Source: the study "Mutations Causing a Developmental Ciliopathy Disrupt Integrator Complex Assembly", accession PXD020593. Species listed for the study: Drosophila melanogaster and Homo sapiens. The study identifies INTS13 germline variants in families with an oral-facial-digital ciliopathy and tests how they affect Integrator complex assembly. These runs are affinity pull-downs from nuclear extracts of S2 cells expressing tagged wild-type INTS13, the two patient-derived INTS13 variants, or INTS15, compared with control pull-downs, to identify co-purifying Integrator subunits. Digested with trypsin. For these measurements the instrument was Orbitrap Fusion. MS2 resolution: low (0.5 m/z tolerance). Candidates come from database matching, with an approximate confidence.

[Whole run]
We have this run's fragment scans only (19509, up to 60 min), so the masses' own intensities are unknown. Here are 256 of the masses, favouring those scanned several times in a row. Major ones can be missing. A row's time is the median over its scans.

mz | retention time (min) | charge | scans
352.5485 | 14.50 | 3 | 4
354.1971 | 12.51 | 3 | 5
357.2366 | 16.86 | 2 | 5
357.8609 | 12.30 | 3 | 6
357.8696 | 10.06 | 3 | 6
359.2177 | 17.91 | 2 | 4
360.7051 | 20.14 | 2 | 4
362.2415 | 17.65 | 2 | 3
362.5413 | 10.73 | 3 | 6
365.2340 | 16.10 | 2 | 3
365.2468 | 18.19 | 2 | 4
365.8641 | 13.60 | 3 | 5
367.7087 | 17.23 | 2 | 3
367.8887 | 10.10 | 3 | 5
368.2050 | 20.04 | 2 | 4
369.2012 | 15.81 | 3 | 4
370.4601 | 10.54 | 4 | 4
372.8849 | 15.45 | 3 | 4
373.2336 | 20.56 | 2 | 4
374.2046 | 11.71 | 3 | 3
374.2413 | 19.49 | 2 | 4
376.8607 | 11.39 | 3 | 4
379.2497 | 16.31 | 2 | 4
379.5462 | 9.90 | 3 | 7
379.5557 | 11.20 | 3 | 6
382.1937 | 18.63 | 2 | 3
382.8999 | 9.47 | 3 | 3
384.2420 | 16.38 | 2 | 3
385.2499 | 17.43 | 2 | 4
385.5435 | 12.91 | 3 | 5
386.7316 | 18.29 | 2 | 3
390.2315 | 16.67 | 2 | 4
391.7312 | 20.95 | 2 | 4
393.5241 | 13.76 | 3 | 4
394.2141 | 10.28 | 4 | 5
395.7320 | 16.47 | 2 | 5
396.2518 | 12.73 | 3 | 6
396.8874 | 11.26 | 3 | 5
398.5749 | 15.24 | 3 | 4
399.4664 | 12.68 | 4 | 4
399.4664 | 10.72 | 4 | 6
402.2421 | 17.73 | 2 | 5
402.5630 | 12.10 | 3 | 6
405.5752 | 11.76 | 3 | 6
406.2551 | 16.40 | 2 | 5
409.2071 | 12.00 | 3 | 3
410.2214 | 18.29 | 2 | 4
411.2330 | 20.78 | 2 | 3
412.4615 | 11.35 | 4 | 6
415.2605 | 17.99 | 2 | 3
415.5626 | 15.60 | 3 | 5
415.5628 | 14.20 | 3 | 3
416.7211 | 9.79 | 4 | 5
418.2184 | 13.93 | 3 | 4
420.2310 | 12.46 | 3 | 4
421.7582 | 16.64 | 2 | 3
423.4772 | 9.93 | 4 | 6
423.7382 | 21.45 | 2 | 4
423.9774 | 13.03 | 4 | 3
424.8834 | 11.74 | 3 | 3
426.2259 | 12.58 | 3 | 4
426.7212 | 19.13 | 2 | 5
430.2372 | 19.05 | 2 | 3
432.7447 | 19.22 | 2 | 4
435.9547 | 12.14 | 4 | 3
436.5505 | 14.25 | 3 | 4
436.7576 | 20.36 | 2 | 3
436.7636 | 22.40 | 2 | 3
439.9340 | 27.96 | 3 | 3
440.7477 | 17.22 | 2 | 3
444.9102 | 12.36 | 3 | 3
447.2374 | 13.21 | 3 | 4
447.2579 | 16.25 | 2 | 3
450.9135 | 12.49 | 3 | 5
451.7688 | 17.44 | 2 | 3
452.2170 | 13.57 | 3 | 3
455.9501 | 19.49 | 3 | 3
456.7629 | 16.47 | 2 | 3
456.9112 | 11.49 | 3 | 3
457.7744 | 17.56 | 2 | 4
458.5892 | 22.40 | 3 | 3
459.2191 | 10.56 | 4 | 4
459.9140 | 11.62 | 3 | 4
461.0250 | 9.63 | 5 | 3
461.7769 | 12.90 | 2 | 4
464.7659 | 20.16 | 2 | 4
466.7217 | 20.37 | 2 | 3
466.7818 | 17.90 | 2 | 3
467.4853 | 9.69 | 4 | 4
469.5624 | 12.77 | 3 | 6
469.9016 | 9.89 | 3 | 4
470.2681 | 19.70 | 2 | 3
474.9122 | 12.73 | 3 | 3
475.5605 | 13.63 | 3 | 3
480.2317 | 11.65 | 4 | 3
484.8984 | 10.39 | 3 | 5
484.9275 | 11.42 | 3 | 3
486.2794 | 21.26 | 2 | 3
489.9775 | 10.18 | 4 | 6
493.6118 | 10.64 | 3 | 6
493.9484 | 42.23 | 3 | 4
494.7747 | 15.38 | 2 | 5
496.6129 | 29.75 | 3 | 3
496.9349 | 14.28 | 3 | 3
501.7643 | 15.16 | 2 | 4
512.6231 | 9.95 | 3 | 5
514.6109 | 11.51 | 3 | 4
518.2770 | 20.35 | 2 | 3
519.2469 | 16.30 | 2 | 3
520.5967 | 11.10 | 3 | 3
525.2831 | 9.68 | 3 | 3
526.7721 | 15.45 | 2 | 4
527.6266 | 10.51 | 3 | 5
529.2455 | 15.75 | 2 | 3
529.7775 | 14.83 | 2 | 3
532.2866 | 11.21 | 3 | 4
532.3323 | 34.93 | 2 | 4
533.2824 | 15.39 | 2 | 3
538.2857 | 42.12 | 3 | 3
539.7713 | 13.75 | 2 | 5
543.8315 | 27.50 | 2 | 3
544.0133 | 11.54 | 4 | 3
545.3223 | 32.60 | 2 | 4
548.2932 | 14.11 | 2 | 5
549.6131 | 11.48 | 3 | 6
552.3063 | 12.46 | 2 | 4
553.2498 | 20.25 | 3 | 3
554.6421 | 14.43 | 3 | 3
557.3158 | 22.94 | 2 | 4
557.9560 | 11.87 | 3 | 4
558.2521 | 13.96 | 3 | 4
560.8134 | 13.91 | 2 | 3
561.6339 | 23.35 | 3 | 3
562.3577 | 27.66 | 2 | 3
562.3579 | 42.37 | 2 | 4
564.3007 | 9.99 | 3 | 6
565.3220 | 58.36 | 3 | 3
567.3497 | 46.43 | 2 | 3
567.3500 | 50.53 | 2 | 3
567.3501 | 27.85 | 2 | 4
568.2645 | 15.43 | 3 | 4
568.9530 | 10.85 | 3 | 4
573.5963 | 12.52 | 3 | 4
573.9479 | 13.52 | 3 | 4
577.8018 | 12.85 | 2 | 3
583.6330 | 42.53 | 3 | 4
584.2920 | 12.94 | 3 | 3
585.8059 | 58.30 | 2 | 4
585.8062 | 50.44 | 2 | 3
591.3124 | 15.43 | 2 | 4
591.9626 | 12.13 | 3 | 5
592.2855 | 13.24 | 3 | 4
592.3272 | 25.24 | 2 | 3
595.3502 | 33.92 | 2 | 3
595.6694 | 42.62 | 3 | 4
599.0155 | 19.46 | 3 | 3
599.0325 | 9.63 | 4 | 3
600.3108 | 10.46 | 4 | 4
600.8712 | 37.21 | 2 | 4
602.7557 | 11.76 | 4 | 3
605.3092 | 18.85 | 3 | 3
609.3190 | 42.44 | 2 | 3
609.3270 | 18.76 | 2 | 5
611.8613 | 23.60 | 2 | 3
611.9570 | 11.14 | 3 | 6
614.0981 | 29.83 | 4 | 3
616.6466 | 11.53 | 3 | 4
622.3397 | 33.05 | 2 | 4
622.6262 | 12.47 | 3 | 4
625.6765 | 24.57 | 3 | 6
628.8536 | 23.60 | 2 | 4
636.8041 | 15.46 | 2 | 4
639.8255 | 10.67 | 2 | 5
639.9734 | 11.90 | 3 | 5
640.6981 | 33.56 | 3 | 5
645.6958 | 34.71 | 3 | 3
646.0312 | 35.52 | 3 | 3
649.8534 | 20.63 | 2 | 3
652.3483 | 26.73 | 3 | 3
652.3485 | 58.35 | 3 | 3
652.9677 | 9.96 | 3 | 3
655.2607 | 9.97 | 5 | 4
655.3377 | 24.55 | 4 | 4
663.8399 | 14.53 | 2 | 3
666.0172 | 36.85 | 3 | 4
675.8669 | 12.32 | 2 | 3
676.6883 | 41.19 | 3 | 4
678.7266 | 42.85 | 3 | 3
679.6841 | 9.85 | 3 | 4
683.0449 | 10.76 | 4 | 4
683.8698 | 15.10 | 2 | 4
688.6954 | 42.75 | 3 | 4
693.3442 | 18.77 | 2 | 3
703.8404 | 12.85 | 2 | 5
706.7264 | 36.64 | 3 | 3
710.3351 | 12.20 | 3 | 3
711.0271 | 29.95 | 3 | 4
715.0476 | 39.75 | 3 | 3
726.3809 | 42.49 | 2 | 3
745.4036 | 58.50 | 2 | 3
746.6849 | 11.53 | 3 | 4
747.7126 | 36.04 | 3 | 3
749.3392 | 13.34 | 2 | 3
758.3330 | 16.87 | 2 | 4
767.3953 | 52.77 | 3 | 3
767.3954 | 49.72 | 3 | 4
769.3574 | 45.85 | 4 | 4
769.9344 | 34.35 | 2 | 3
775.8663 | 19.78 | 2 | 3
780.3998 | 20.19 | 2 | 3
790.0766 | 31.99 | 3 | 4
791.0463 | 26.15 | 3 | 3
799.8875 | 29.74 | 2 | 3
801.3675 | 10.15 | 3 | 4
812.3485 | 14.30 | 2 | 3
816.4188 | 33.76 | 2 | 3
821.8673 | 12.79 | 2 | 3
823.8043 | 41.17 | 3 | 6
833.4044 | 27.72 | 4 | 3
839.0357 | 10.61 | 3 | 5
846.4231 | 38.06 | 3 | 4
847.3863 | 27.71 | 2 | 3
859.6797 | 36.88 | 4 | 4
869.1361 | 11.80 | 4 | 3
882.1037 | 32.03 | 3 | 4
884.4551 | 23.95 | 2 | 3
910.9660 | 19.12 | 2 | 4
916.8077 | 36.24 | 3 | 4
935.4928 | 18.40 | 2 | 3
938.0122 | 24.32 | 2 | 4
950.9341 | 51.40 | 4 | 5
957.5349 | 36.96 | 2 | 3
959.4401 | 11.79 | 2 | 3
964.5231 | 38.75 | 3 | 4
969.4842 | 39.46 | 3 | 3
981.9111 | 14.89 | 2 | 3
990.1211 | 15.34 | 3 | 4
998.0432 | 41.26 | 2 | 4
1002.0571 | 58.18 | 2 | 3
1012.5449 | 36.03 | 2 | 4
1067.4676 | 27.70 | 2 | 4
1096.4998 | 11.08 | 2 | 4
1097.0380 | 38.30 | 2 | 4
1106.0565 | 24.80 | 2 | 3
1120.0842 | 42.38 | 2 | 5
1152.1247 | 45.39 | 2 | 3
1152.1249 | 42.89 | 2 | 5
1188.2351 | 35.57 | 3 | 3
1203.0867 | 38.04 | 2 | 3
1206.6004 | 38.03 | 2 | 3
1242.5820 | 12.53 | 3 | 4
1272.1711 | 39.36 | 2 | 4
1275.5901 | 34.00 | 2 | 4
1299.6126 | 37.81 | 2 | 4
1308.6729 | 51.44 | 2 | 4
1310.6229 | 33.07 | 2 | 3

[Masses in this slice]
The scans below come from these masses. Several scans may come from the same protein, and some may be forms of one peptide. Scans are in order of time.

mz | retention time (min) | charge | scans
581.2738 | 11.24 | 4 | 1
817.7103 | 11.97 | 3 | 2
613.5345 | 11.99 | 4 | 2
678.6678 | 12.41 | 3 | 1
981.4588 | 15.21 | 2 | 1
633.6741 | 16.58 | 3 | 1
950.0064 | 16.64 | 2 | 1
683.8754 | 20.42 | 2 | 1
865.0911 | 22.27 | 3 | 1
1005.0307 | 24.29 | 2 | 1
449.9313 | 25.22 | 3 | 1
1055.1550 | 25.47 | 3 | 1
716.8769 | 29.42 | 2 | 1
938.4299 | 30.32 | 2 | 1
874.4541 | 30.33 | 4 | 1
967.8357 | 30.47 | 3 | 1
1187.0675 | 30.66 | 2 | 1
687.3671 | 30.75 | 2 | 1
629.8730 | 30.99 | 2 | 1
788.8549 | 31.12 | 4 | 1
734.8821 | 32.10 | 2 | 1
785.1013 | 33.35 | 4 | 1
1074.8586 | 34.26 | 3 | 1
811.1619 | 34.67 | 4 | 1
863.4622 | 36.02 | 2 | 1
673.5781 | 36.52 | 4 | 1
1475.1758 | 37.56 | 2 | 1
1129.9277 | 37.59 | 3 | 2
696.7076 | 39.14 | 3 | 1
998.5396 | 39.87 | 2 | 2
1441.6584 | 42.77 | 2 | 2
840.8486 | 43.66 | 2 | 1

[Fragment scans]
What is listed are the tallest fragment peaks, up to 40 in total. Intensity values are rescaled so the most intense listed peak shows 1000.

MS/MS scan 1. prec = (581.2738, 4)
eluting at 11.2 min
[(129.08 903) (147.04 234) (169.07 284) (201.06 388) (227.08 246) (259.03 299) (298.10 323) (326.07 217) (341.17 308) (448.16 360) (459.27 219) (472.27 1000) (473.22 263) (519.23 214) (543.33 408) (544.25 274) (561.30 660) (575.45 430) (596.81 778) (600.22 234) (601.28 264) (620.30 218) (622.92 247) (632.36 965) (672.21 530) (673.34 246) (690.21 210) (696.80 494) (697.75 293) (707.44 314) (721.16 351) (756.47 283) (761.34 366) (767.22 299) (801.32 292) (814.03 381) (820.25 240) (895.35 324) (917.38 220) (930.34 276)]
Annotation:
m/z 147.04: y_1 +K
m/z 472.27: y_4 +PVE
m/z 601.28: y_5 +E
m/z 672.21: y_6 +A
m/z 801.32: y_7 +E
m/z 930.34: y_8 +E
m/z 895.35: b_8
m/z 448.16: b_8^2
m/z 561.30: b_10^2 +PE
m/z 596.81: b_11^2 +A
m/z 632.36: b_12^2 +A
m/z 696.80: b_13^2 +E
m/z 761.34: b_14^2 +E
m/z 129.08: y_1-H2O
m/z 259.03: y_2-NH3
m/z 917.38: b_17-NH3^2 or b_17-H2O^2
m/z 473.22: y_4 13C
m/z 673.34: y_6 13C
Candidate peptides:
  KHKGDEEAPEAAEEEAEPVEK [0.99]
Protein: H/ACA ribonucleoprotein complex subunit 4 (Nop60B, O44081, Drosophila melanogaster)

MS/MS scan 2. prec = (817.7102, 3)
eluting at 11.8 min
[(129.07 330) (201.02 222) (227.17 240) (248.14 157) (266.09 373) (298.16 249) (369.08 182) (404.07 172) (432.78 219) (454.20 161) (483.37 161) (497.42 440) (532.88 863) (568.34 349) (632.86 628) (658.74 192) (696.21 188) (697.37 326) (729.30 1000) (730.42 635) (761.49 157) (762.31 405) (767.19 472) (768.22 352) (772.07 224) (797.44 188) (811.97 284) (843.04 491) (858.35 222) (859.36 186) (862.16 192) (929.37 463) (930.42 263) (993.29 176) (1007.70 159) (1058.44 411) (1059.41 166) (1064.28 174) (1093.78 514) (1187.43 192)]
Annotation:
m/z 404.07: y_3 +KEK
m/z 729.30: y_6 +PVE
m/z 858.35: y_7 +E
m/z 929.37: y_8 +A
m/z 1058.44: y_9 +E
m/z 1187.43: y_10 +E
m/z 658.74: y_11^2 +E
m/z 843.04: y_15^2
m/z 1007.70: y_18^2 +EEA
m/z 1093.78: y_20^2 +GD
m/z 772.07: y_21^3 +K
m/z 266.09: b_2 +HK
m/z 696.21: b_6
m/z 767.19: b_7 +A
m/z 432.78: b_8^2 +P
m/z 993.29: b_9 +E
m/z 497.42: b_9^2
m/z 1064.28: b_10 +A
m/z 532.88: b_10^2
m/z 568.34: b_11^2 +A
m/z 632.86: b_12^2 +E
m/z 697.37: b_13^2 +E
m/z 762.31: b_14^2 +E
m/z 797.44: b_15^2 +A
m/z 862.16: b_16^2 +E
m/z 129.07: y_1-H2O
m/z 248.14: b_2-H2O
m/z 811.97: parent-H2O^3
m/z 930.42: y_8 13C
m/z 1059.41: y_9 13C
Candidate peptides:
  HKGDEEAPEAAEEEAEPVEKEK [0.99]
Protein: H/ACA ribonucleoprotein complex subunit 4 (Nop60B, O44081, Drosophila melanogaster)

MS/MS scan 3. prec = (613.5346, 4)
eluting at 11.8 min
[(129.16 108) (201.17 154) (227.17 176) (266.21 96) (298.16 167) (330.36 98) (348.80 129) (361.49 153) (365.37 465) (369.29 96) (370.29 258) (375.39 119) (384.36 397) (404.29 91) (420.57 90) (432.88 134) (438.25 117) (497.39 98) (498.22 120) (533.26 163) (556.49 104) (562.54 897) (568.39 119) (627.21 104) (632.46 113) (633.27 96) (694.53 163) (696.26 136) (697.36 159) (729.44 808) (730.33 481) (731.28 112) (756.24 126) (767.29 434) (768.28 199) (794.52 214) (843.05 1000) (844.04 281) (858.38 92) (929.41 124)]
Same neutral mass as scan 2, at another charge and at about the same time. The peaks in common include scan 2's b_9^2, b_11^2, b_13^2, y_3, y_6, y_7, y_8 and y_15^2.
Annotation:
m/z 404.29: y_3 +KEK
m/z 533.26: y_4 +E
m/z 729.44: y_6 +PV
m/z 365.37: y_6^2
m/z 858.38: y_7 +E
m/z 929.41: y_8 +A
m/z 694.53: y_12^2
m/z 794.52: y_14^2 +EA
m/z 843.05: y_15^2 +P
m/z 562.54: y_15^3
m/z 266.21: b_2 +HK
m/z 438.25: b_4 +GD
m/z 696.26: b_6 +EE
m/z 348.80: b_6^2
m/z 767.29: b_7 +A
m/z 384.36: b_7^2
m/z 432.88: b_8^2 +P
m/z 497.39: b_9^2 +E
m/z 568.39: b_11^2 +AA
m/z 697.36: b_13^2 +EE
m/z 129.16: y_1-H2O
m/z 730.33: y_6 13C
m/z 768.28: b_7 13C
Candidate peptides:
  HKGDEEAPEAAEEEAEPVEKEK [0.99]
Protein: H/ACA ribonucleoprotein complex subunit 4 (Nop60B, O44081, Drosophila melanogaster)

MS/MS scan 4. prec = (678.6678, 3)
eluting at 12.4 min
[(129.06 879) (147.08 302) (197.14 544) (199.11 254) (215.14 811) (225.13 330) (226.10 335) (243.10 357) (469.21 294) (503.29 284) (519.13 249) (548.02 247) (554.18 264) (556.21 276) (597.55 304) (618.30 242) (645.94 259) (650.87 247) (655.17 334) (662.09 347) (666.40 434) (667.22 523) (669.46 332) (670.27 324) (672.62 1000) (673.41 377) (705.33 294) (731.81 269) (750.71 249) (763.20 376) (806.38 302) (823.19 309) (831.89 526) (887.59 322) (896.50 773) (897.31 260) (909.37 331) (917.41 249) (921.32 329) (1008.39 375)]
Annotation:
m/z 147.08: y_1 +K
m/z 503.29: y_4 +KLD
m/z 618.30: y_5 +D
m/z 705.33: y_6 +S
m/z 806.38: y_7 +T
m/z 921.32: y_8 +D
m/z 1008.39: y_9 +S
m/z 667.22: y_12^2 +PEV
m/z 731.81: y_13^2 +K
m/z 831.89: y_15^2 +SN
m/z 896.50: y_16^2 +E
m/z 243.10: b_2 +EL
m/z 129.06: y_1-H2O
m/z 225.13: b_2-H2O
m/z 556.21: b_5-NH3
m/z 909.37: b_8-H2O
m/z 215.14: a_2
m/z 554.18: y_10^2 or b_15^3
m/z 672.62: parent-H2O^3
Candidate peptides:
  ELESNKPEVSDTSDKLDK [0.99]
Protein: RE13191p (CG13730, Q8SY16, Drosophila melanogaster)

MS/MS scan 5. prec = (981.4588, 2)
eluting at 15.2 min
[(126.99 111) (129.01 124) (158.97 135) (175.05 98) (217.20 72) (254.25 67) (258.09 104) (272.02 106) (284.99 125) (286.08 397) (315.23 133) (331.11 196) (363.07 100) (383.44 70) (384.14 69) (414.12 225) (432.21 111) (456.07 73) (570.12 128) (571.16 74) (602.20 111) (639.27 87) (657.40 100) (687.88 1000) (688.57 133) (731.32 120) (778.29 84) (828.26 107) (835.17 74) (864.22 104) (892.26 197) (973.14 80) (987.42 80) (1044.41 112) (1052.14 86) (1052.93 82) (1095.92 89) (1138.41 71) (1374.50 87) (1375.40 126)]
Annotation:
m/z 331.11: y_3 +PSK
m/z 432.21: y_4 +T
m/z 864.22: y_8
m/z 639.27: y_13^2
m/z 1374.50: y_14 +P
m/z 687.88: y_14^2
m/z 731.32: y_15^2 +S
m/z 286.08: b_2 +VW
m/z 414.12: b_3 +Q
m/z 129.01: y_1-H2O
m/z 217.20: y_2-NH3
m/z 570.12: b_5-H2O
m/z 835.17: b_8-H2O
m/z 258.09: a_2
m/z 973.14: parent-NH3^2
m/z 158.97: imm W
Candidate peptides:
  VWQSSPPASSATSEDTPSK [0.90]
Protein: MIP06744p (raptor-RA, C3KKC3, Drosophila melanogaster)

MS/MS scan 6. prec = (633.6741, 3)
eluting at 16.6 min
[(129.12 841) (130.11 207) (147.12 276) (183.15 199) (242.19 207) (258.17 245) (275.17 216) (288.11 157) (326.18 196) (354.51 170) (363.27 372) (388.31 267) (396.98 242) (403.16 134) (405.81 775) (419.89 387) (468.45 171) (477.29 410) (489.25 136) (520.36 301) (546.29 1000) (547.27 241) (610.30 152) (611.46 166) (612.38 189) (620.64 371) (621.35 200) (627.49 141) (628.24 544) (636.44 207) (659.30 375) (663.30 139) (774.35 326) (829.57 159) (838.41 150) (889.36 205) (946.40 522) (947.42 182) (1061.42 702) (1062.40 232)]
Annotation:
m/z 147.12: y_1 +K
m/z 275.17: y_2 +Q
m/z 388.31: y_3 +L
m/z 489.25: y_4 +T
m/z 546.29: y_5 +G
m/z 659.30: y_6 +I
m/z 774.35: y_7 +D
m/z 889.36: y_8 +D
m/z 946.40: y_9 +G
m/z 1061.42: y_10 +D
m/z 636.44: y_12^2 +PL
m/z 829.57: y_15^2 +KEE
m/z 242.19: b_2 +KI
m/z 363.27: b_6^2
m/z 838.41: b_7 +L
m/z 419.89: b_7^2
m/z 477.29: b_8^2 +D
m/z 620.64: b_11^2 +GDD
m/z 129.12: y_1-H2O
m/z 258.17: y_2-NH3
m/z 610.30: b_5-H2O
m/z 547.27: y_5 13C
m/z 947.42: y_9 13C
m/z 1062.40: y_10 13C
Candidate peptides:
  KIKEEPLDGDDIGTLQK [0.99]
Protein: H/ACA ribonucleoprotein complex subunit 4 (Nop60B, O44081, Drosophila melanogaster)

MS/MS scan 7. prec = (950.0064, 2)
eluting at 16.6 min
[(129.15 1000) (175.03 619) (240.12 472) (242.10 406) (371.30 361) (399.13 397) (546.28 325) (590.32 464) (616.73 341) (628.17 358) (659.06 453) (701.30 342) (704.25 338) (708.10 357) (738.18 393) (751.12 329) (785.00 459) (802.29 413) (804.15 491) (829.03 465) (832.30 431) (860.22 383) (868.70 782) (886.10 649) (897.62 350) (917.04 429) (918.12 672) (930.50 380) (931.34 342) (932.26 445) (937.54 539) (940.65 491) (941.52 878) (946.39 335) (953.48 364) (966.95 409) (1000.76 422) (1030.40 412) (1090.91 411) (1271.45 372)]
Same neutral mass as scan 6, at another charge and at about the same time. Recurring here: scan 6's b_2, y_5 and y_9.
Annotation:
m/z 546.28: y_5
m/z 946.39: y_9
m/z 1271.45: y_12 +PLD
m/z 886.10: y_16^2
m/z 242.10: b_2 +KI
m/z 628.17: b_5 +KEE
m/z 953.48: b_8 +PLD
m/z 129.15: y_1-H2O
m/z 940.65: parent-H2O^2
Candidate peptides:
  KIKEEPLDGDDIGTLQK [0.90]
Protein: H/ACA ribonucleoprotein complex subunit 4 (Nop60B, O44081, Drosophila melanogaster)

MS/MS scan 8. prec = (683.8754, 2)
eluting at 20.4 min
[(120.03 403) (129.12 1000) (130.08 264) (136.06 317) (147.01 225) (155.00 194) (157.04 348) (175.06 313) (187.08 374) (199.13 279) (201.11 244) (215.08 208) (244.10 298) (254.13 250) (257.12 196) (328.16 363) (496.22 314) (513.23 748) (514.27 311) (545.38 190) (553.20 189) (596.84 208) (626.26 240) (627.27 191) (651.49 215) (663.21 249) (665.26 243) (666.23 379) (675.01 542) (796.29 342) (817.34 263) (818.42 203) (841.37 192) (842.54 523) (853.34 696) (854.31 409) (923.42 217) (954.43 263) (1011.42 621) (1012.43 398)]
Annotation:
m/z 175.06: y_1 +R
m/z 513.23: y_5
m/z 626.26: y_6 +L
m/z 796.29: y_8 +LG
m/z 853.34: y_9 +G
m/z 954.43: y_10 +T
m/z 1011.42: y_11 +G
m/z 157.04: b_2 +GV
m/z 254.13: y_2-H2O
m/z 665.26: y_7-H2O
m/z 596.84: y_14-H2O^2
m/z 553.20: b_8-H2O
m/z 129.12: a_2
m/z 257.12: a_4
m/z 328.16: a_5
m/z 923.42: a_12
m/z 666.23: b_9-H2O or y_7-NH3
m/z 675.01: parent-H2O^2
m/z 1012.43: y_11 13C
Candidate peptides:
  GVAGAGTGLGLPSGPR [0.99]
Protein: MIP06744p (raptor-RA, C3KKC3, Drosophila melanogaster)

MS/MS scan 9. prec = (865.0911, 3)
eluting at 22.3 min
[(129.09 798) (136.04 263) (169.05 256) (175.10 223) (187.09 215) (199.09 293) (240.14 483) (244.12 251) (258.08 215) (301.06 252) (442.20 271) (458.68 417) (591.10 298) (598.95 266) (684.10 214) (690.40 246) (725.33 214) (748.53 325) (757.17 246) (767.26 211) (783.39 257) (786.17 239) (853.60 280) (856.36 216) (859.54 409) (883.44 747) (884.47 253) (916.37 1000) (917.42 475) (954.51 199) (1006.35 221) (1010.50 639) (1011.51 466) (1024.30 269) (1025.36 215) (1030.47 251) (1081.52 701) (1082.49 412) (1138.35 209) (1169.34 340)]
Annotation: none
Candidate peptides: no reliable match

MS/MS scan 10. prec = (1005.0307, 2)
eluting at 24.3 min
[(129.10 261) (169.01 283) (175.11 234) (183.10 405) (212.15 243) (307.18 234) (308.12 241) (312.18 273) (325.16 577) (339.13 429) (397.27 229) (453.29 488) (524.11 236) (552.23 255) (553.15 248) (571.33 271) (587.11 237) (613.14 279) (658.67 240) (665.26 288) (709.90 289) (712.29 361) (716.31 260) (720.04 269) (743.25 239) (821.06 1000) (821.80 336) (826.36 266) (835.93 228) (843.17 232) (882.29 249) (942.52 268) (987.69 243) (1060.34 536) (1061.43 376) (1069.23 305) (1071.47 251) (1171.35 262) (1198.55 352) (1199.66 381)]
Annotation:
m/z 571.33: y_5
m/z 826.36: y_8 +LAA
m/z 1198.55: y_12
m/z 843.17: y_16^2
m/z 212.15: b_2 +NP
m/z 325.16: b_3 +I
m/z 453.29: b_4 +Q
m/z 552.23: b_5 +V
m/z 712.29: b_6 +C[+57.0215]
m/z 129.10: y_1-H2O
m/z 307.18: b_3-H2O
m/z 308.12: b_3-NH3
Candidate peptides:
  NPIQVC[+57.0215]VGSLDLAATHSVK [0.99]
Protein: RNA helicase (Dmel\CG7878, Q7K4L8, Drosophila melanogaster)

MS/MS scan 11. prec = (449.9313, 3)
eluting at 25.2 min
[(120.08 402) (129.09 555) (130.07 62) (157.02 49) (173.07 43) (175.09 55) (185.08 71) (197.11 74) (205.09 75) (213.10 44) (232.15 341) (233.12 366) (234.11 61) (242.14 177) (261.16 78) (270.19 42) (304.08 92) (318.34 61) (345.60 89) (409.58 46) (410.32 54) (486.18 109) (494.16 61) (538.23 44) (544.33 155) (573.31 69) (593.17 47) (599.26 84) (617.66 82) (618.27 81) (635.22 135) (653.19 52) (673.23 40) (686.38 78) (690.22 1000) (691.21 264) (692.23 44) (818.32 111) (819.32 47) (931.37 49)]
Annotation:
m/z 175.09: y_1 +R
m/z 232.15: y_2 +G
m/z 494.16: y_4 +FD
m/z 593.17: y_5 +V
m/z 690.22: y_6 +P
m/z 345.60: y_6^2
m/z 818.32: y_7 +K
m/z 931.37: y_8 +L
m/z 544.33: y_10^2 +GV
m/z 617.66: y_11^2 +F
m/z 261.16: b_2 +IF
m/z 318.34: b_3 +G
m/z 157.02: y_1-H2O
m/z 233.12: a_2
m/z 120.08: imm F
m/z 691.21: y_6 13C
m/z 819.32: y_7 13C
Candidate peptides:
  IFGVLKPVFDGR [0.99]
Protein: Protein argonaute-1 (AGO1, Q32KD4, Drosophila melanogaster)

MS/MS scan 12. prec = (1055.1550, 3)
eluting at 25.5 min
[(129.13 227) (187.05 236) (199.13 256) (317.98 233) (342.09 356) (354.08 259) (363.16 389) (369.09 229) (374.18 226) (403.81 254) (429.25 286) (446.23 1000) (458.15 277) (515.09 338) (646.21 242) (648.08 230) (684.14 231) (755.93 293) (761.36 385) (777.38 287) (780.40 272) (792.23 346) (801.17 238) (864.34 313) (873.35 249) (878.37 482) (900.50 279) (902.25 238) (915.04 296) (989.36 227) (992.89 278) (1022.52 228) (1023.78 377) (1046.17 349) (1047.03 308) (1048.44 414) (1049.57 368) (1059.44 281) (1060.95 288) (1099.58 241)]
Annotation:
m/z 363.16: y_3 +DTK
m/z 777.38: y_7
m/z 878.37: y_8 +T
m/z 1048.44: y_10 +GI
m/z 992.89: y_21^2
m/z 792.23: b_9
m/z 129.13: y_1-H2O
Candidate peptides:
  SGGFSADGIGSSGVSSSSGASSANTGITSIDVDTK [0.60]
Protein: Coatomer subunit delta (deltaCOP, Q9W555, Drosophila melanogaster), if the peptide is right

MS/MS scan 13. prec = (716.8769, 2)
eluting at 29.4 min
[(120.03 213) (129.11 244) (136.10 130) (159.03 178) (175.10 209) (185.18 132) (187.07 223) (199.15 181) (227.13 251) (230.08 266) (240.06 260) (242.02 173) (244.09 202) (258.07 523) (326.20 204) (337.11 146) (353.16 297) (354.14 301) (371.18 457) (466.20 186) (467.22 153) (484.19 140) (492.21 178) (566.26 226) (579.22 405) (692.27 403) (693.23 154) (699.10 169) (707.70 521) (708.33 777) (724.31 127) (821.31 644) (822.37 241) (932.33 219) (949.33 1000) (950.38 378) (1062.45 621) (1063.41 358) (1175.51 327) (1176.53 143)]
Annotation:
m/z 175.10: y_1 +R
m/z 492.21: y_4 +SMV
m/z 579.22: y_5 +S
m/z 692.27: y_6 +L
m/z 821.31: y_7 +E
m/z 949.33: y_8 +Q
m/z 1062.45: y_9 +I
m/z 1175.51: y_10 +I
m/z 258.07: b_2 +QE
m/z 371.18: b_3 +I
m/z 484.19: b_4 +I
m/z 932.33: y_8-NH3
m/z 240.06: b_2-H2O
m/z 353.16: b_3-H2O
m/z 354.14: b_3-NH3
m/z 466.20: b_4-H2O
m/z 724.31: b_6-NH3
m/z 230.08: a_2
m/z 707.70: parent-H2O^2
m/z 693.23: y_6 13C
m/z 822.37: y_7 13C
m/z 950.38: y_8 13C
m/z 1063.41: y_9 13C
m/z 1176.53: y_10 13C
Candidate peptides:
  QEIIQELSSMVR [0.99]
Protein: Protein argonaute-1 (AGO1, Q32KD4, Drosophila melanogaster)

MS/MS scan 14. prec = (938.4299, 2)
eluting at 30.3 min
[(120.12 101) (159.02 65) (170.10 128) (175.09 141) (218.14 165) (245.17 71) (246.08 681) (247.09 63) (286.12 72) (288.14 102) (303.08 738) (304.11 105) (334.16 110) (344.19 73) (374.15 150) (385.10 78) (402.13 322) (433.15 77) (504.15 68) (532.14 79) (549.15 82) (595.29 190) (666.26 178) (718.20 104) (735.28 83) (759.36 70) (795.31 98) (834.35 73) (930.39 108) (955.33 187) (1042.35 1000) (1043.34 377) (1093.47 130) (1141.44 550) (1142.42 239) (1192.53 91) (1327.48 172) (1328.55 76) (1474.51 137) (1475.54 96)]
Annotation:
m/z 175.09: y_1 +R
m/z 288.14: y_2 +I
m/z 595.29: y_5 +GSY
m/z 666.26: y_6 +A
m/z 795.31: y_7 +E
m/z 955.33: y_8 +C[+57.0215]
m/z 1042.35: y_9 +S
m/z 1141.44: y_10 +V
m/z 1327.48: y_11 +W
m/z 1474.51: y_12 +F
m/z 246.08: b_2 +NM
m/z 303.08: b_3 +G
m/z 402.13: b_4 +V
m/z 549.15: b_5 +F
m/z 735.28: b_6 +W
m/z 834.35: b_7 +V
m/z 433.15: y_3-H2O
m/z 286.12: b_3-NH3
m/z 385.10: b_4-NH3
m/z 532.14: b_5-NH3
m/z 718.20: b_6-NH3
m/z 1192.53: b_10-H2O
m/z 218.14: a_2
m/z 374.15: a_4
m/z 930.39: parent-NH3^2
m/z 120.12: imm F
m/z 159.02: imm W
m/z 1043.34: y_9 13C
m/z 1142.42: y_10 13C
m/z 1328.55: y_11 13C
m/z 1475.54: y_12 13C
Candidate peptides:
  NMGVFWVSC[+57.0215]EAGSYIR [0.99]
Protein: H/ACA ribonucleoprotein complex subunit 4 (Nop60B, O44081, Drosophila melanogaster)

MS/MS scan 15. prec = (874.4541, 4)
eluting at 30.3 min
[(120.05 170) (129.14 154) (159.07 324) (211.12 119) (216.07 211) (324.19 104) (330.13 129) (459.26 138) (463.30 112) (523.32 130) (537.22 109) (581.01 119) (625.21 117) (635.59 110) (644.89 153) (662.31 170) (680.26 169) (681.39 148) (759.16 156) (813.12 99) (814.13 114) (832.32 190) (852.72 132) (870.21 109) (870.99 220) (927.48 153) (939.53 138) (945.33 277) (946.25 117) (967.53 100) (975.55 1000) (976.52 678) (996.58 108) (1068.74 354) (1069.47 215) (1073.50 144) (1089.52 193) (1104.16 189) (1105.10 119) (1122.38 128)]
Annotation:
m/z 463.30: y_5
m/z 662.31: y_7 +AQ
m/z 975.55: y_19^2
m/z 1068.74: y_20^2 +W
m/z 1104.16: y_21^2 +A
m/z 1073.50: b_10
m/z 680.26: b_13^2 +SQA
m/z 581.01: b_11^2 or y_17^3
m/z 644.89: b_12^2 or y_19-H2O^3
m/z 832.32: y_9 or b_8
m/z 945.33: b_9 or y_10
m/z 120.05: imm F
m/z 159.07: imm W
Candidate peptides:
  MGFSKPSPIQSQAWPILLQGHDMIGIAQTGTGK [0.90]
Protein: RNA helicase (Dmel\CG7878, Q7K4L8, Drosophila melanogaster)

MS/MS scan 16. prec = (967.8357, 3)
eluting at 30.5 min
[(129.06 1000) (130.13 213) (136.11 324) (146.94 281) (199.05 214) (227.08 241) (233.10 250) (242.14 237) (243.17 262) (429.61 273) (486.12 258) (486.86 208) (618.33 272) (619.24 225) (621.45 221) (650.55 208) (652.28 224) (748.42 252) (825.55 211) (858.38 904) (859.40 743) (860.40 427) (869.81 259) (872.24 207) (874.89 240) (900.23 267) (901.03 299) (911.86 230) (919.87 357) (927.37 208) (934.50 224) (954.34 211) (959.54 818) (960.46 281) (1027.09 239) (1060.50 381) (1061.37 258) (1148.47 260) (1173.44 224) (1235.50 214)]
Annotation:
m/z 146.94: y_1 +K
m/z 858.38: y_9
m/z 429.61: y_9^2
m/z 959.54: y_10 +T
m/z 1060.50: y_11 +T
m/z 242.14: b_2 +LK
m/z 652.28: b_6
m/z 618.33: b_12^2
m/z 748.42: b_14^2 +ME
m/z 129.06: y_1-H2O
m/z 825.55: b_16-H2O^2 or y_17-NH3^2
m/z 960.46: y_10 13C
Candidate peptides:
  LKPELAQAALEAMEATSSTTPAANSLASK [0.90]
Protein: Ribosomal RNA-processing protein 8 (CG7137, Q7K2B0, Drosophila melanogaster)

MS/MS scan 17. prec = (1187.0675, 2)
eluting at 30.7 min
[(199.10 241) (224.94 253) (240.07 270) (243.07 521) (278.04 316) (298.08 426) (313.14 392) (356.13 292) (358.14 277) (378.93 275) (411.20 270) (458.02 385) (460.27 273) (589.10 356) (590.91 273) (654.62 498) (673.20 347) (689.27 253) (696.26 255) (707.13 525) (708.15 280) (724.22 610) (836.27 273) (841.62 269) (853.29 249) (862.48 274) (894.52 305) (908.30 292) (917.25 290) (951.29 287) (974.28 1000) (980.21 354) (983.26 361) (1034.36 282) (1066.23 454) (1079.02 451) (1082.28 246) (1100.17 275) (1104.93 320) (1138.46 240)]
Annotation:
m/z 460.27: y_4
m/z 707.13: y_6 +C[+57.0215]S
m/z 836.27: y_7 +E
m/z 951.29: y_8 +D
m/z 589.10: y_10^2 +LL
m/z 654.62: y_11^2 +M
m/z 974.28: y_17^2
m/z 313.14: b_3 +LAQ
m/z 724.22: b_7
m/z 689.27: y_6-H2O
m/z 696.26: a_7
m/z 908.30: a_9
m/z 708.15: y_6 13C
Candidate peptides:
  LAQNPAEPDEMLLDEC[+57.0215]SLLSK [0.90]
Protein: Mediator of RNA polymerase II transcription subunit 16 (MED16, Q9W278, Drosophila melanogaster)

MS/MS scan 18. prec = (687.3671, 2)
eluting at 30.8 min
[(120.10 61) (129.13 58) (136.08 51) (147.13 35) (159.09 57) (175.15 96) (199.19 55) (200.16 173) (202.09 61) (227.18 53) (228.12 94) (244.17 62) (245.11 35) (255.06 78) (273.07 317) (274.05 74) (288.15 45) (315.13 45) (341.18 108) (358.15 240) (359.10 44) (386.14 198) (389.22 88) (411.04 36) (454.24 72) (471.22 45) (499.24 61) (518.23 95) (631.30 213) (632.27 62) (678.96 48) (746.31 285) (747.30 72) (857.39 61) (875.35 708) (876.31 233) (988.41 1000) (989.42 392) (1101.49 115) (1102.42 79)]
Annotation:
m/z 175.15: y_1 +R
m/z 288.15: y_2 +L
m/z 389.22: y_3 +T
m/z 518.23: y_4 +E
m/z 631.30: y_5 +L
m/z 746.31: y_6 +D
m/z 875.35: y_7 +E
m/z 988.41: y_8 +L
m/z 1101.49: y_9 +I
m/z 159.09: b_2 +AS
m/z 273.07: b_3 +N
m/z 386.14: b_4 +I
m/z 499.24: b_5 +L
m/z 857.39: y_7-H2O
m/z 255.06: b_3-H2O
m/z 358.15: a_4
m/z 471.22: a_5
m/z 632.27: y_5 13C
m/z 747.30: y_6 13C
m/z 876.31: y_7 13C
m/z 989.42: y_8 13C
m/z 1102.42: y_9 13C
Candidate peptides:
  ASNILEDLETLR [0.99]
Protein: Coatomer subunit delta (deltaCOP, Q9W555, Drosophila melanogaster)

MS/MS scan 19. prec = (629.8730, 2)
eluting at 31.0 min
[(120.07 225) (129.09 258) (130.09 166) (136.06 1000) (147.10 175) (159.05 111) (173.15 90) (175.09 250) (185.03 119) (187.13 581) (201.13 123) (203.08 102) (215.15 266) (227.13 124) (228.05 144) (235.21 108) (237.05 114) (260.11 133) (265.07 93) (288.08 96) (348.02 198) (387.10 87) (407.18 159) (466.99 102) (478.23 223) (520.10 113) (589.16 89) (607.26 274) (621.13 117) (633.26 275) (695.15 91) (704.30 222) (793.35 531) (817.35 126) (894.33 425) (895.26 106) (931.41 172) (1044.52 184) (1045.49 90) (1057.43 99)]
Annotation:
m/z 147.10: y_1 +K
m/z 260.11: y_2 +L
m/z 407.18: y_3 +F
m/z 633.26: y_5 +PE
m/z 704.30: y_6 +A
m/z 817.35: y_7 +L
m/z 931.41: y_8 +N
m/z 1044.52: y_9 +L
m/z 215.15: b_2 +TI
m/z 129.09: y_1-H2O
m/z 187.13: a_2
m/z 120.07: imm F
m/z 1045.49: y_9 13C
Candidate peptides:
  TILNLAPEFLK [0.99]
Protein: RE13191p (CG13730, Q8SY16, Drosophila melanogaster)

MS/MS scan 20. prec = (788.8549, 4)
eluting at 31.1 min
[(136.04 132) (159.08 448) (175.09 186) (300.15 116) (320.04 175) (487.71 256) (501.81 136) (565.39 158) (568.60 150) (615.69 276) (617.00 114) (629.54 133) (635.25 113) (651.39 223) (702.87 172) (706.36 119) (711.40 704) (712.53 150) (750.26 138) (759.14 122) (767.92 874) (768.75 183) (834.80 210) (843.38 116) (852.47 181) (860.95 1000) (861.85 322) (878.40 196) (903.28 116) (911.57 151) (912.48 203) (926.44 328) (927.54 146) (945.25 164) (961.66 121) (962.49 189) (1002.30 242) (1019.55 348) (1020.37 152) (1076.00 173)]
Annotation:
m/z 175.09: y_1 +R
m/z 635.25: y_5
m/z 750.26: y_6 +D
m/z 878.40: y_7 +K
m/z 565.39: y_9^2 +NH
m/z 711.40: y_11^2 +YE
m/z 767.92: y_12^2 +L
m/z 860.95: y_13^2 +W
m/z 926.44: y_14^2 +M
m/z 1019.55: y_16^2 +DA
m/z 1076.00: y_17^2 +L
m/z 834.80: y_20^3 +HDV
m/z 945.25: y_23^3 +VTM
m/z 320.04: b_3 +DGM[+15.9949]
m/z 903.28: b_8
m/z 1002.30: b_9 +V
m/z 501.81: b_9^2
m/z 615.69: b_11^2 +LD
m/z 651.39: b_12^2 +A
m/z 136.04: imm Y
m/z 159.08: imm W
Candidate peptides:
  DGM[+15.9949]VTMHDVLDAMWLYENHKDESMLR [0.90]
  DGMVTM[+15.9949]HDVLDAMWLYENHKDESMLR [0.05]
Protein: H/ACA ribonucleoprotein complex subunit 4 (Nop60B, O44081, Drosophila melanogaster)

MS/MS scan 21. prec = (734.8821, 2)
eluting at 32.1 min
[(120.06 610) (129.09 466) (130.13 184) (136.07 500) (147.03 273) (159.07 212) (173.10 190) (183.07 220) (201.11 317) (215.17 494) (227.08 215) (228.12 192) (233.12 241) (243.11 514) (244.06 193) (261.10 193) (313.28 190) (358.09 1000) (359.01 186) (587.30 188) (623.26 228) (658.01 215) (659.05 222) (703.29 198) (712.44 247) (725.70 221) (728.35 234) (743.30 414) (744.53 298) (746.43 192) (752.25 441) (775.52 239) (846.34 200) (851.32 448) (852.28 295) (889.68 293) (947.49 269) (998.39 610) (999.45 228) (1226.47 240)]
Annotation:
m/z 147.03: y_1 +K
m/z 623.26: y_5
m/z 752.25: y_6 +E
m/z 851.32: y_7 +V
m/z 998.39: y_8 +F
m/z 1226.47: y_10 +DL
m/z 243.11: b_2 +LE
m/z 358.09: b_3 +D
m/z 846.34: b_7
m/z 129.09: y_1-H2O
m/z 215.17: a_2
m/z 725.70: parent-H2O^2
m/z 120.06: imm F
m/z 359.01: b_3 13C
m/z 852.28: y_7 13C
m/z 999.45: y_8 13C
Candidate peptides:
  LEDLFVESFEIK [0.99]
Protein: RNA-binding protein pno1 (l(1)G0004, Q9VR89, Drosophila melanogaster)

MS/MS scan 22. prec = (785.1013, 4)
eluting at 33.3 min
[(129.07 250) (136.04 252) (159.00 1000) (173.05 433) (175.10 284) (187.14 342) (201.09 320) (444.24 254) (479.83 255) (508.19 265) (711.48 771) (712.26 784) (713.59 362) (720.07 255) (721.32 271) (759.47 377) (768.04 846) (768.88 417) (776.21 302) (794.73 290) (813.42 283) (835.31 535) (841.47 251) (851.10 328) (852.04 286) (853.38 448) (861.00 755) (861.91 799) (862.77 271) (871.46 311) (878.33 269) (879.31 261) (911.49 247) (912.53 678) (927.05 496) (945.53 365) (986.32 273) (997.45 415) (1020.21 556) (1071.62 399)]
Annotation:
m/z 175.10: y_1 +R
m/z 508.19: y_8^2
m/z 927.05: y_14^2
m/z 1020.21: y_16^2 +DA
m/z 912.53: y_22^3
m/z 945.53: y_23^3 +V
m/z 173.05: b_2 +DG
m/z 444.24: b_8^2
m/z 986.32: b_9 +V
m/z 835.31: y_20^3 or b_21^3
m/z 878.33: y_7 or b_22^3
m/z 136.04: imm Y
m/z 159.00: imm W
Candidate peptides:
  DGMVTMHDVLDAMWLYEN[+0.9840]HKDESMLR [0.75]
Protein: H/ACA ribonucleoprotein complex subunit 4 (Nop60B, O44081, Drosophila melanogaster), if the peptide is right

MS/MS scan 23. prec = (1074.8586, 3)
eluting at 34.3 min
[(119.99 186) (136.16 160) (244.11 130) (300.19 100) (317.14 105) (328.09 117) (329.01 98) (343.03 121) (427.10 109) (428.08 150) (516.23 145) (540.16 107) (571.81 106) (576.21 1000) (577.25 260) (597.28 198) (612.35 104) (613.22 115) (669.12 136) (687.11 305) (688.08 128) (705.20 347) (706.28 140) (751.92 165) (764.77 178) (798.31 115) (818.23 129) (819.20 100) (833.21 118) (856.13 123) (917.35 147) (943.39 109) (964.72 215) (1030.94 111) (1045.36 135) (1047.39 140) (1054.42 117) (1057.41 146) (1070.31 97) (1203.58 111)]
Annotation:
m/z 576.21: y_5
m/z 705.20: y_6 +E
m/z 818.23: y_7 +L
m/z 917.35: y_8 +V
m/z 1045.36: y_9 +Q
m/z 943.39: y_17^2
m/z 300.19: b_3 +LSV
m/z 687.11: y_6-H2O
m/z 1057.41: b_10-H2O
m/z 1030.94: b_19-H2O^2
m/z 1047.39: a_10
m/z 577.25: y_5 13C
m/z 688.08: y_6-H2O 13C
m/z 706.28: y_6 13C
Candidate peptides:
  LSVSTPDSC[+57.0215]QVYAILQDNSVQVLEPNSMK [0.90]
Protein: Mediator of RNA polymerase II transcription subunit 16 (MED16, Q9W278, Drosophila melanogaster)

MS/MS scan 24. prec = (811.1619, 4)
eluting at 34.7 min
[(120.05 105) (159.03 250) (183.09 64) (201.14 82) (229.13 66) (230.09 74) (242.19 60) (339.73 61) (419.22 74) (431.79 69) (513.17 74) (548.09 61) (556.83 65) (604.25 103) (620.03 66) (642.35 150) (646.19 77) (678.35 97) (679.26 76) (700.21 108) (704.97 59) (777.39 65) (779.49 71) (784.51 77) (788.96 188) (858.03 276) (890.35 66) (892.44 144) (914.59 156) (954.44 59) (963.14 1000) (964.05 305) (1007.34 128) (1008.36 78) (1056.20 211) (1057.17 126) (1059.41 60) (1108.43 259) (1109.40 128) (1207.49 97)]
Annotation:
m/z 678.35: y_5
m/z 339.73: y_5^2
m/z 620.03: y_10^2
m/z 784.51: y_13^2 +ESL
m/z 858.03: y_14^2 +F
m/z 914.59: y_15^2 +L
m/z 963.14: y_16^2 +P
m/z 642.35: y_16^3
m/z 1056.20: y_17^2 +W
m/z 1207.49: y_20^2 +SSQ
m/z 229.13: b_2 +VE
m/z 513.17: b_5 +NGL
m/z 604.25: y_15-H2O^3
m/z 201.14: a_2
m/z 120.05: imm F
m/z 159.03: imm W
Candidate peptides:
  VENGLSTQSSQWPLFESLQFLGDHIRPR [0.90]
Protein: Jing interacting gene regulatory 1, isoform A (jigr1, Q9VBP5, Drosophila melanogaster)

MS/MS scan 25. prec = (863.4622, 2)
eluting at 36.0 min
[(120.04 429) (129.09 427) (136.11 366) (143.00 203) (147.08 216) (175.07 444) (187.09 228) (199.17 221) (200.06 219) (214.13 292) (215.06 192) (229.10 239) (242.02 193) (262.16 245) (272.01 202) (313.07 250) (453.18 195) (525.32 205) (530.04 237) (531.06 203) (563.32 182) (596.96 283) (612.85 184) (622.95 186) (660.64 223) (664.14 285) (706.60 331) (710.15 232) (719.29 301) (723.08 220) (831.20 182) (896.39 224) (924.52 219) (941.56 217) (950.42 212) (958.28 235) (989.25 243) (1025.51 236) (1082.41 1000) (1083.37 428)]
Annotation:
m/z 175.07: y_1 +R
m/z 664.14: y_6
m/z 924.52: y_8 +FI
m/z 1025.51: y_9 +T
m/z 1082.41: y_10 +G
m/z 143.00: b_2 +AA
m/z 214.13: b_3 +A
m/z 313.07: b_4 +V
m/z 272.01: y_2-H2O
m/z 120.04: imm F
m/z 1083.37: y_10 13C
Candidate peptides:
  AAAVFALGTFISSVTDR [0.99]
Protein: MIP06744p (raptor-RA, C3KKC3, Drosophila melanogaster)

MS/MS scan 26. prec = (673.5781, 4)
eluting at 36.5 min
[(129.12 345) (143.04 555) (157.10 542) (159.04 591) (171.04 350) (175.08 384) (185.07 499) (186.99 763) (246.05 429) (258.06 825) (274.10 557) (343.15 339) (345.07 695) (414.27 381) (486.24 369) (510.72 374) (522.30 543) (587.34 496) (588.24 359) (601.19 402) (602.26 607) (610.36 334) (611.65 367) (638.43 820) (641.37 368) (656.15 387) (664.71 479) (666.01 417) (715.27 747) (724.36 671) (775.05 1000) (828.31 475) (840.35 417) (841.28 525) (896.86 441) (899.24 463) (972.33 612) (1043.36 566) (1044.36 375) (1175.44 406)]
Annotation:
m/z 610.36: y_6
m/z 972.33: y_9 +SC[+57.0215]D
m/z 1043.36: y_10 +A
m/z 522.30: y_10^2
m/z 724.36: y_14^2
m/z 775.05: y_15^2 +T
m/z 840.35: y_16^2 +M
m/z 896.86: y_17^2 +L
m/z 186.99: b_2 +GE
m/z 258.06: b_3 +A
m/z 715.27: b_7
m/z 828.31: b_8 +I
m/z 159.04: a_2 or y_3^2
m/z 1044.36: y_10 13C
Candidate peptides:
  GEAIC[+57.0215]LAIALMTTATMASC[+57.0215]DHGVVAK [0.99]
Protein: H/ACA ribonucleoprotein complex subunit 4 (Nop60B, O44081, Drosophila melanogaster)

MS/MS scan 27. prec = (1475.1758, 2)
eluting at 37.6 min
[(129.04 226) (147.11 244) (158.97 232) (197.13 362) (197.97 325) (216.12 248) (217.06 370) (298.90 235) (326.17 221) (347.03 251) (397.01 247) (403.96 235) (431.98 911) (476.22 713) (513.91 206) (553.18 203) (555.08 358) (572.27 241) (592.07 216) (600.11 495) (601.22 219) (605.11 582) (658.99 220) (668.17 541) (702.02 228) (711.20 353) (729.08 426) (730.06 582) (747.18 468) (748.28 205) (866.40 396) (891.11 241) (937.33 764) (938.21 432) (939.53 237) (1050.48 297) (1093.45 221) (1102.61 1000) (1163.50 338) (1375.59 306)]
Annotation:
m/z 147.11: y_1 +K
m/z 347.03: y_3 +SL
m/z 476.22: y_4 +E
m/z 605.11: y_5 +E
m/z 866.40: y_7 +NF
m/z 937.33: y_8 +A
m/z 1050.48: y_9 +I
m/z 1163.50: y_10 +L
m/z 1375.59: y_12 +PD
m/z 939.53: y_16^2
m/z 217.06: b_2 +SE
m/z 431.98: b_4 +NT
m/z 747.18: b_6 +WE
m/z 129.04: y_1-H2O
m/z 600.11: b_5-H2O
m/z 729.08: b_6-H2O
m/z 730.06: b_6-NH3
m/z 403.96: a_4
m/z 158.97: imm W
m/z 748.28: b_6 13C
m/z 938.21: y_8 13C
Candidate peptides:
  SENTWEPVENLDC[+57.0215]PDLIANFEESLK [0.99]
Protein: GM01918p (HP1b, Q95SE0, Drosophila melanogaster)

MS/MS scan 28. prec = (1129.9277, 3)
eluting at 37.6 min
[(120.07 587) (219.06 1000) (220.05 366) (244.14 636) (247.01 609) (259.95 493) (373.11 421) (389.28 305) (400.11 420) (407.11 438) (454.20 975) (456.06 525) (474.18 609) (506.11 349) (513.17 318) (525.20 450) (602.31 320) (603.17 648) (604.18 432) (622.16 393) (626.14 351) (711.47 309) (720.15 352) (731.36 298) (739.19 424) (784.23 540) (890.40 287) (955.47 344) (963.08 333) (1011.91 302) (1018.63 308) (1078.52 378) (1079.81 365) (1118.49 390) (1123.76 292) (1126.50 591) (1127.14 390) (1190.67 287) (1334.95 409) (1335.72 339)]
Annotation:
m/z 244.14: y_2 +PK
m/z 454.20: y_4 +PL
m/z 525.20: y_5 +A
m/z 784.23: y_7 +MQ
m/z 1018.63: y_9 +YA
m/z 1078.52: y_19^2
m/z 1334.95: y_24^2
m/z 890.40: y_24^3
m/z 247.01: b_2 +FV
m/z 506.11: b_5 +SGD
m/z 720.15: b_7 +LT
m/z 373.11: b_4-H2O
m/z 219.06: a_2
m/z 1123.76: parent-H2O^3
m/z 120.07: imm F
Candidate peptides:
  FVSGDLTPSSQILLIFDSHAQLYAMQAPLPK [0.90]
Protein: Mediator of RNA polymerase II transcription subunit 16 (MED16, Q9W278, Drosophila melanogaster)

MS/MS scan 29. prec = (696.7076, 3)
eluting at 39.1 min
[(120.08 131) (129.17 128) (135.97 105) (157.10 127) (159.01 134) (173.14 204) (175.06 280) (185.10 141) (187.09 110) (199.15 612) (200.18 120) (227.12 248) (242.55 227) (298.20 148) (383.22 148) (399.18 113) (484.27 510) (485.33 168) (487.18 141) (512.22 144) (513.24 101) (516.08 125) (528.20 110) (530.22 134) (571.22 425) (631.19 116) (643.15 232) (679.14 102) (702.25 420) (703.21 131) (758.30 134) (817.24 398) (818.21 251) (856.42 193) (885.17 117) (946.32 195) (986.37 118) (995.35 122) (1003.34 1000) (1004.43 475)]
Annotation:
m/z 175.06: y_1 +R
m/z 484.27: y_4 +PLV
m/z 242.55: y_4^2
m/z 571.22: y_5 +S
m/z 702.25: y_6 +M
m/z 817.24: y_7 +D
m/z 946.32: y_8 +E
m/z 1003.34: y_9 +G
m/z 227.12: b_2 +II
m/z 298.20: b_3 +A
m/z 512.22: b_5 +IT
m/z 643.15: b_6 +M
m/z 986.37: b_9 +LET
m/z 199.15: a_2
m/z 383.22: a_4
m/z 485.33: y_4 13C
m/z 703.21: y_6 13C
m/z 818.21: y_7 13C
m/z 1004.43: y_9 13C
Candidate peptides:
  IIAITMLETVGEDMSPLVR [0.99]
Protein: MIP06744p (raptor-RA, C3KKC3, Drosophila melanogaster)

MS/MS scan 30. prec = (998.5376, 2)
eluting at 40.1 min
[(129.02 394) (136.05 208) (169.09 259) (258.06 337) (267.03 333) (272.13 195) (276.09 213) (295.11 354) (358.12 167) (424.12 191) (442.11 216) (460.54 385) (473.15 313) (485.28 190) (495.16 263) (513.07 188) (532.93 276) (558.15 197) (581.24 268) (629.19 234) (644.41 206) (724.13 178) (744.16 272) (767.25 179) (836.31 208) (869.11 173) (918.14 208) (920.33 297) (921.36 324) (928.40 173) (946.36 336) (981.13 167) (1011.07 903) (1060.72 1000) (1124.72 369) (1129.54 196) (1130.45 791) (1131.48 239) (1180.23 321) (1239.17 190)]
Annotation: none
Candidate peptides: unidentified

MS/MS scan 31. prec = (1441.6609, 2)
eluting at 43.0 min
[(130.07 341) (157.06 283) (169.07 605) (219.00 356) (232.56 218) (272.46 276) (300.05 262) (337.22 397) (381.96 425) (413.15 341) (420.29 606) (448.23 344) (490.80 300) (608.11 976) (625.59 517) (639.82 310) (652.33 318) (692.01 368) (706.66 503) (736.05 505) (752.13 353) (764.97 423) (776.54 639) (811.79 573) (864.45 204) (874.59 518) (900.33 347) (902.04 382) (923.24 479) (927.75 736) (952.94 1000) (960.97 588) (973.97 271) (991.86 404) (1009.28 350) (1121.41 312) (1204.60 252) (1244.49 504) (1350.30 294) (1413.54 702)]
Annotation: none
Candidate peptides: unidentified

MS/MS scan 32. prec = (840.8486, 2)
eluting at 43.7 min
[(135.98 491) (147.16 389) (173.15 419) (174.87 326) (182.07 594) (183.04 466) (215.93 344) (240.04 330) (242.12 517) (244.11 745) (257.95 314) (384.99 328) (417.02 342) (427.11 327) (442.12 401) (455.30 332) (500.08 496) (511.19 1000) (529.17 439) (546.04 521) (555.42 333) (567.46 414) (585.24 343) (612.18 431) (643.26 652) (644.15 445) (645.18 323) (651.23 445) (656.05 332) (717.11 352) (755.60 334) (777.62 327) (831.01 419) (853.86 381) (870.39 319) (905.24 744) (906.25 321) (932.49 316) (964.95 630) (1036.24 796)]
Annotation:
m/z 147.16: y_1 +K
m/z 643.26: y_5
m/z 905.24: y_7 +DF
m/z 1036.24: y_8 +M
m/z 417.02: b_3 +[+42.0106]-MDQ
m/z 546.04: b_4 +E
m/z 906.25: y_7 13C
Candidate peptides:
  [+42.0106]-MDQEVMDFFDFSK [0.99]
Protein: Probable ATP-dependent RNA helicase spindle-E (spn-E, Q9VF26, Drosophila melanogaster)

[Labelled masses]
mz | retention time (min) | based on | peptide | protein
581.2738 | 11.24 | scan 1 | KHKGDEEAPEAAEEEAEPVEK | Nop60B
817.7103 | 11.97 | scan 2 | HKGDEEAPEAAEEEAEPVEKEK | Nop60B
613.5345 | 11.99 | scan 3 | HKGDEEAPEAAEEEAEPVEKEK | Nop60B
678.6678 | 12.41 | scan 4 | ELESNKPEVSDTSDKLDK | RE13191p (Q8SY16)
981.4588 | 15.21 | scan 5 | VWQSSPPASSATSEDTPSK | raptor-RA
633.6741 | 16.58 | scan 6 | KIKEEPLDGDDIGTLQK | Nop60B
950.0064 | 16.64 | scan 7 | KIKEEPLDGDDIGTLQK | Nop60B
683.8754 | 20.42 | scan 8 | GVAGAGTGLGLPSGPR | raptor-RA
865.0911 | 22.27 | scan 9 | no label | -
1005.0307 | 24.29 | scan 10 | NPIQVC[+57.0215]VGSLDLAATHSVK | RNA helicase (Q7K4L8)
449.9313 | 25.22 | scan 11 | IFGVLKPVFDGR | AGO1
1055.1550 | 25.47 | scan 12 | SGGFSADGIGSSGVSSSSGASSANTGITSIDVDTK (uncertain) | deltaCOP, if the peptide is right
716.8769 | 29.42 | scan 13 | QEIIQELSSMVR | AGO1
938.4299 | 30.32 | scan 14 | NMGVFWVSC[+57.0215]EAGSYIR | Nop60B
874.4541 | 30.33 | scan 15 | MGFSKPSPIQSQAWPILLQGHDMIGIAQTGTGK | RNA helicase (Q7K4L8)
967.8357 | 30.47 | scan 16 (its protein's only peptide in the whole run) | LKPELAQAALEAMEATSSTTPAANSLASK | CG7137 (rests on one peptide)
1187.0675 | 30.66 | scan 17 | LAQNPAEPDEMLLDEC[+57.0215]SLLSK | MED16
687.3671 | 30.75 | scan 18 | ASNILEDLETLR | deltaCOP
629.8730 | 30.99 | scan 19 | TILNLAPEFLK | RE13191p (Q8SY16)
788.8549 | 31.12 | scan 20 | DGM[+15.9949]VTMHDVLDAMWLYENHKDESMLR (site uncertain) | Nop60B
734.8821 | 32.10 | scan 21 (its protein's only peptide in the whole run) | LEDLFVESFEIK | l(1)G0004 (rests on one peptide)
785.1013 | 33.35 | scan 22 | DGMVTMHDVLDAMWLYEN[+0.9840]HKDESMLR (uncertain) | Nop60B, if the peptide is right
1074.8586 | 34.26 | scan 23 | LSVSTPDSC[+57.0215]QVYAILQDNSVQVLEPNSMK | MED16
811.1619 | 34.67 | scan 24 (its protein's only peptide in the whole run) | VENGLSTQSSQWPLFESLQFLGDHIRPR | jigr1 (rests on one peptide)
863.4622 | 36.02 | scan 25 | AAAVFALGTFISSVTDR | raptor-RA
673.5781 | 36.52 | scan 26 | GEAIC[+57.0215]LAIALMTTATMASC[+57.0215]DHGVVAK | Nop60B
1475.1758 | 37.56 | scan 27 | SENTWEPVENLDC[+57.0215]PDLIANFEESLK | HP1b
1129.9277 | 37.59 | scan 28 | FVSGDLTPSSQILLIFDSHAQLYAMQAPLPK | MED16
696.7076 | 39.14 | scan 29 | IIAITMLETVGEDMSPLVR | raptor-RA
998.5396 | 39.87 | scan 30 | no label | -
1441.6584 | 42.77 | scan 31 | no label | -
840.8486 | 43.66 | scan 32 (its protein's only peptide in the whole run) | [+42.0106]-MDQEVMDFFDFSK | spn-E (rests on one peptide)

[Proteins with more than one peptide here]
- Scans 1, 2, 3, 6, 7, 14, 20 and 26: 6 peptides of H/ACA ribonucleoprotein complex subunit 4 (Nop60B, O44081, Drosophila melanogaster). These scans cover residues 14-30, 210-225, 256-281, 338-363 and 469-491 of its 508 residues. Scan 22 may belong here too.
- Scans 4 and 19: 2 peptides of RE13191p (CG13730, Q8SY16, Drosophila melanogaster). These scans cover residues 78-88 and 401-418 of its 602 residues.
- Scans 5, 8, 25 and 29: 4 peptides of MIP06744p (raptor-RA, C3KKC3, Drosophila melanogaster). These scans cover residues 794-810, 821-839, 1098-1113 and 1338-1356 of its 1621 residues.
- Scans 10 and 15: 2 peptides of RNA helicase (Dmel\CG7878, Q7K4L8, Drosophila melanogaster). These scans cover residues 301-333 and 485-503 of its 703 residues.
- Scans 11 and 13: 2 peptides of Protein argonaute-1 (AGO1, Q32KD4, Drosophila melanogaster). These scans cover residues 195-206 and 760-771 of its 984 residues.
- Scans 17, 23 and 28: 3 peptides of Mediator of RNA polymerase II transcription subunit 16 (MED16, Q9W278, Drosophila melanogaster). These scans cover residues 384-412, 431-461 and 685-705 of its 818 residues.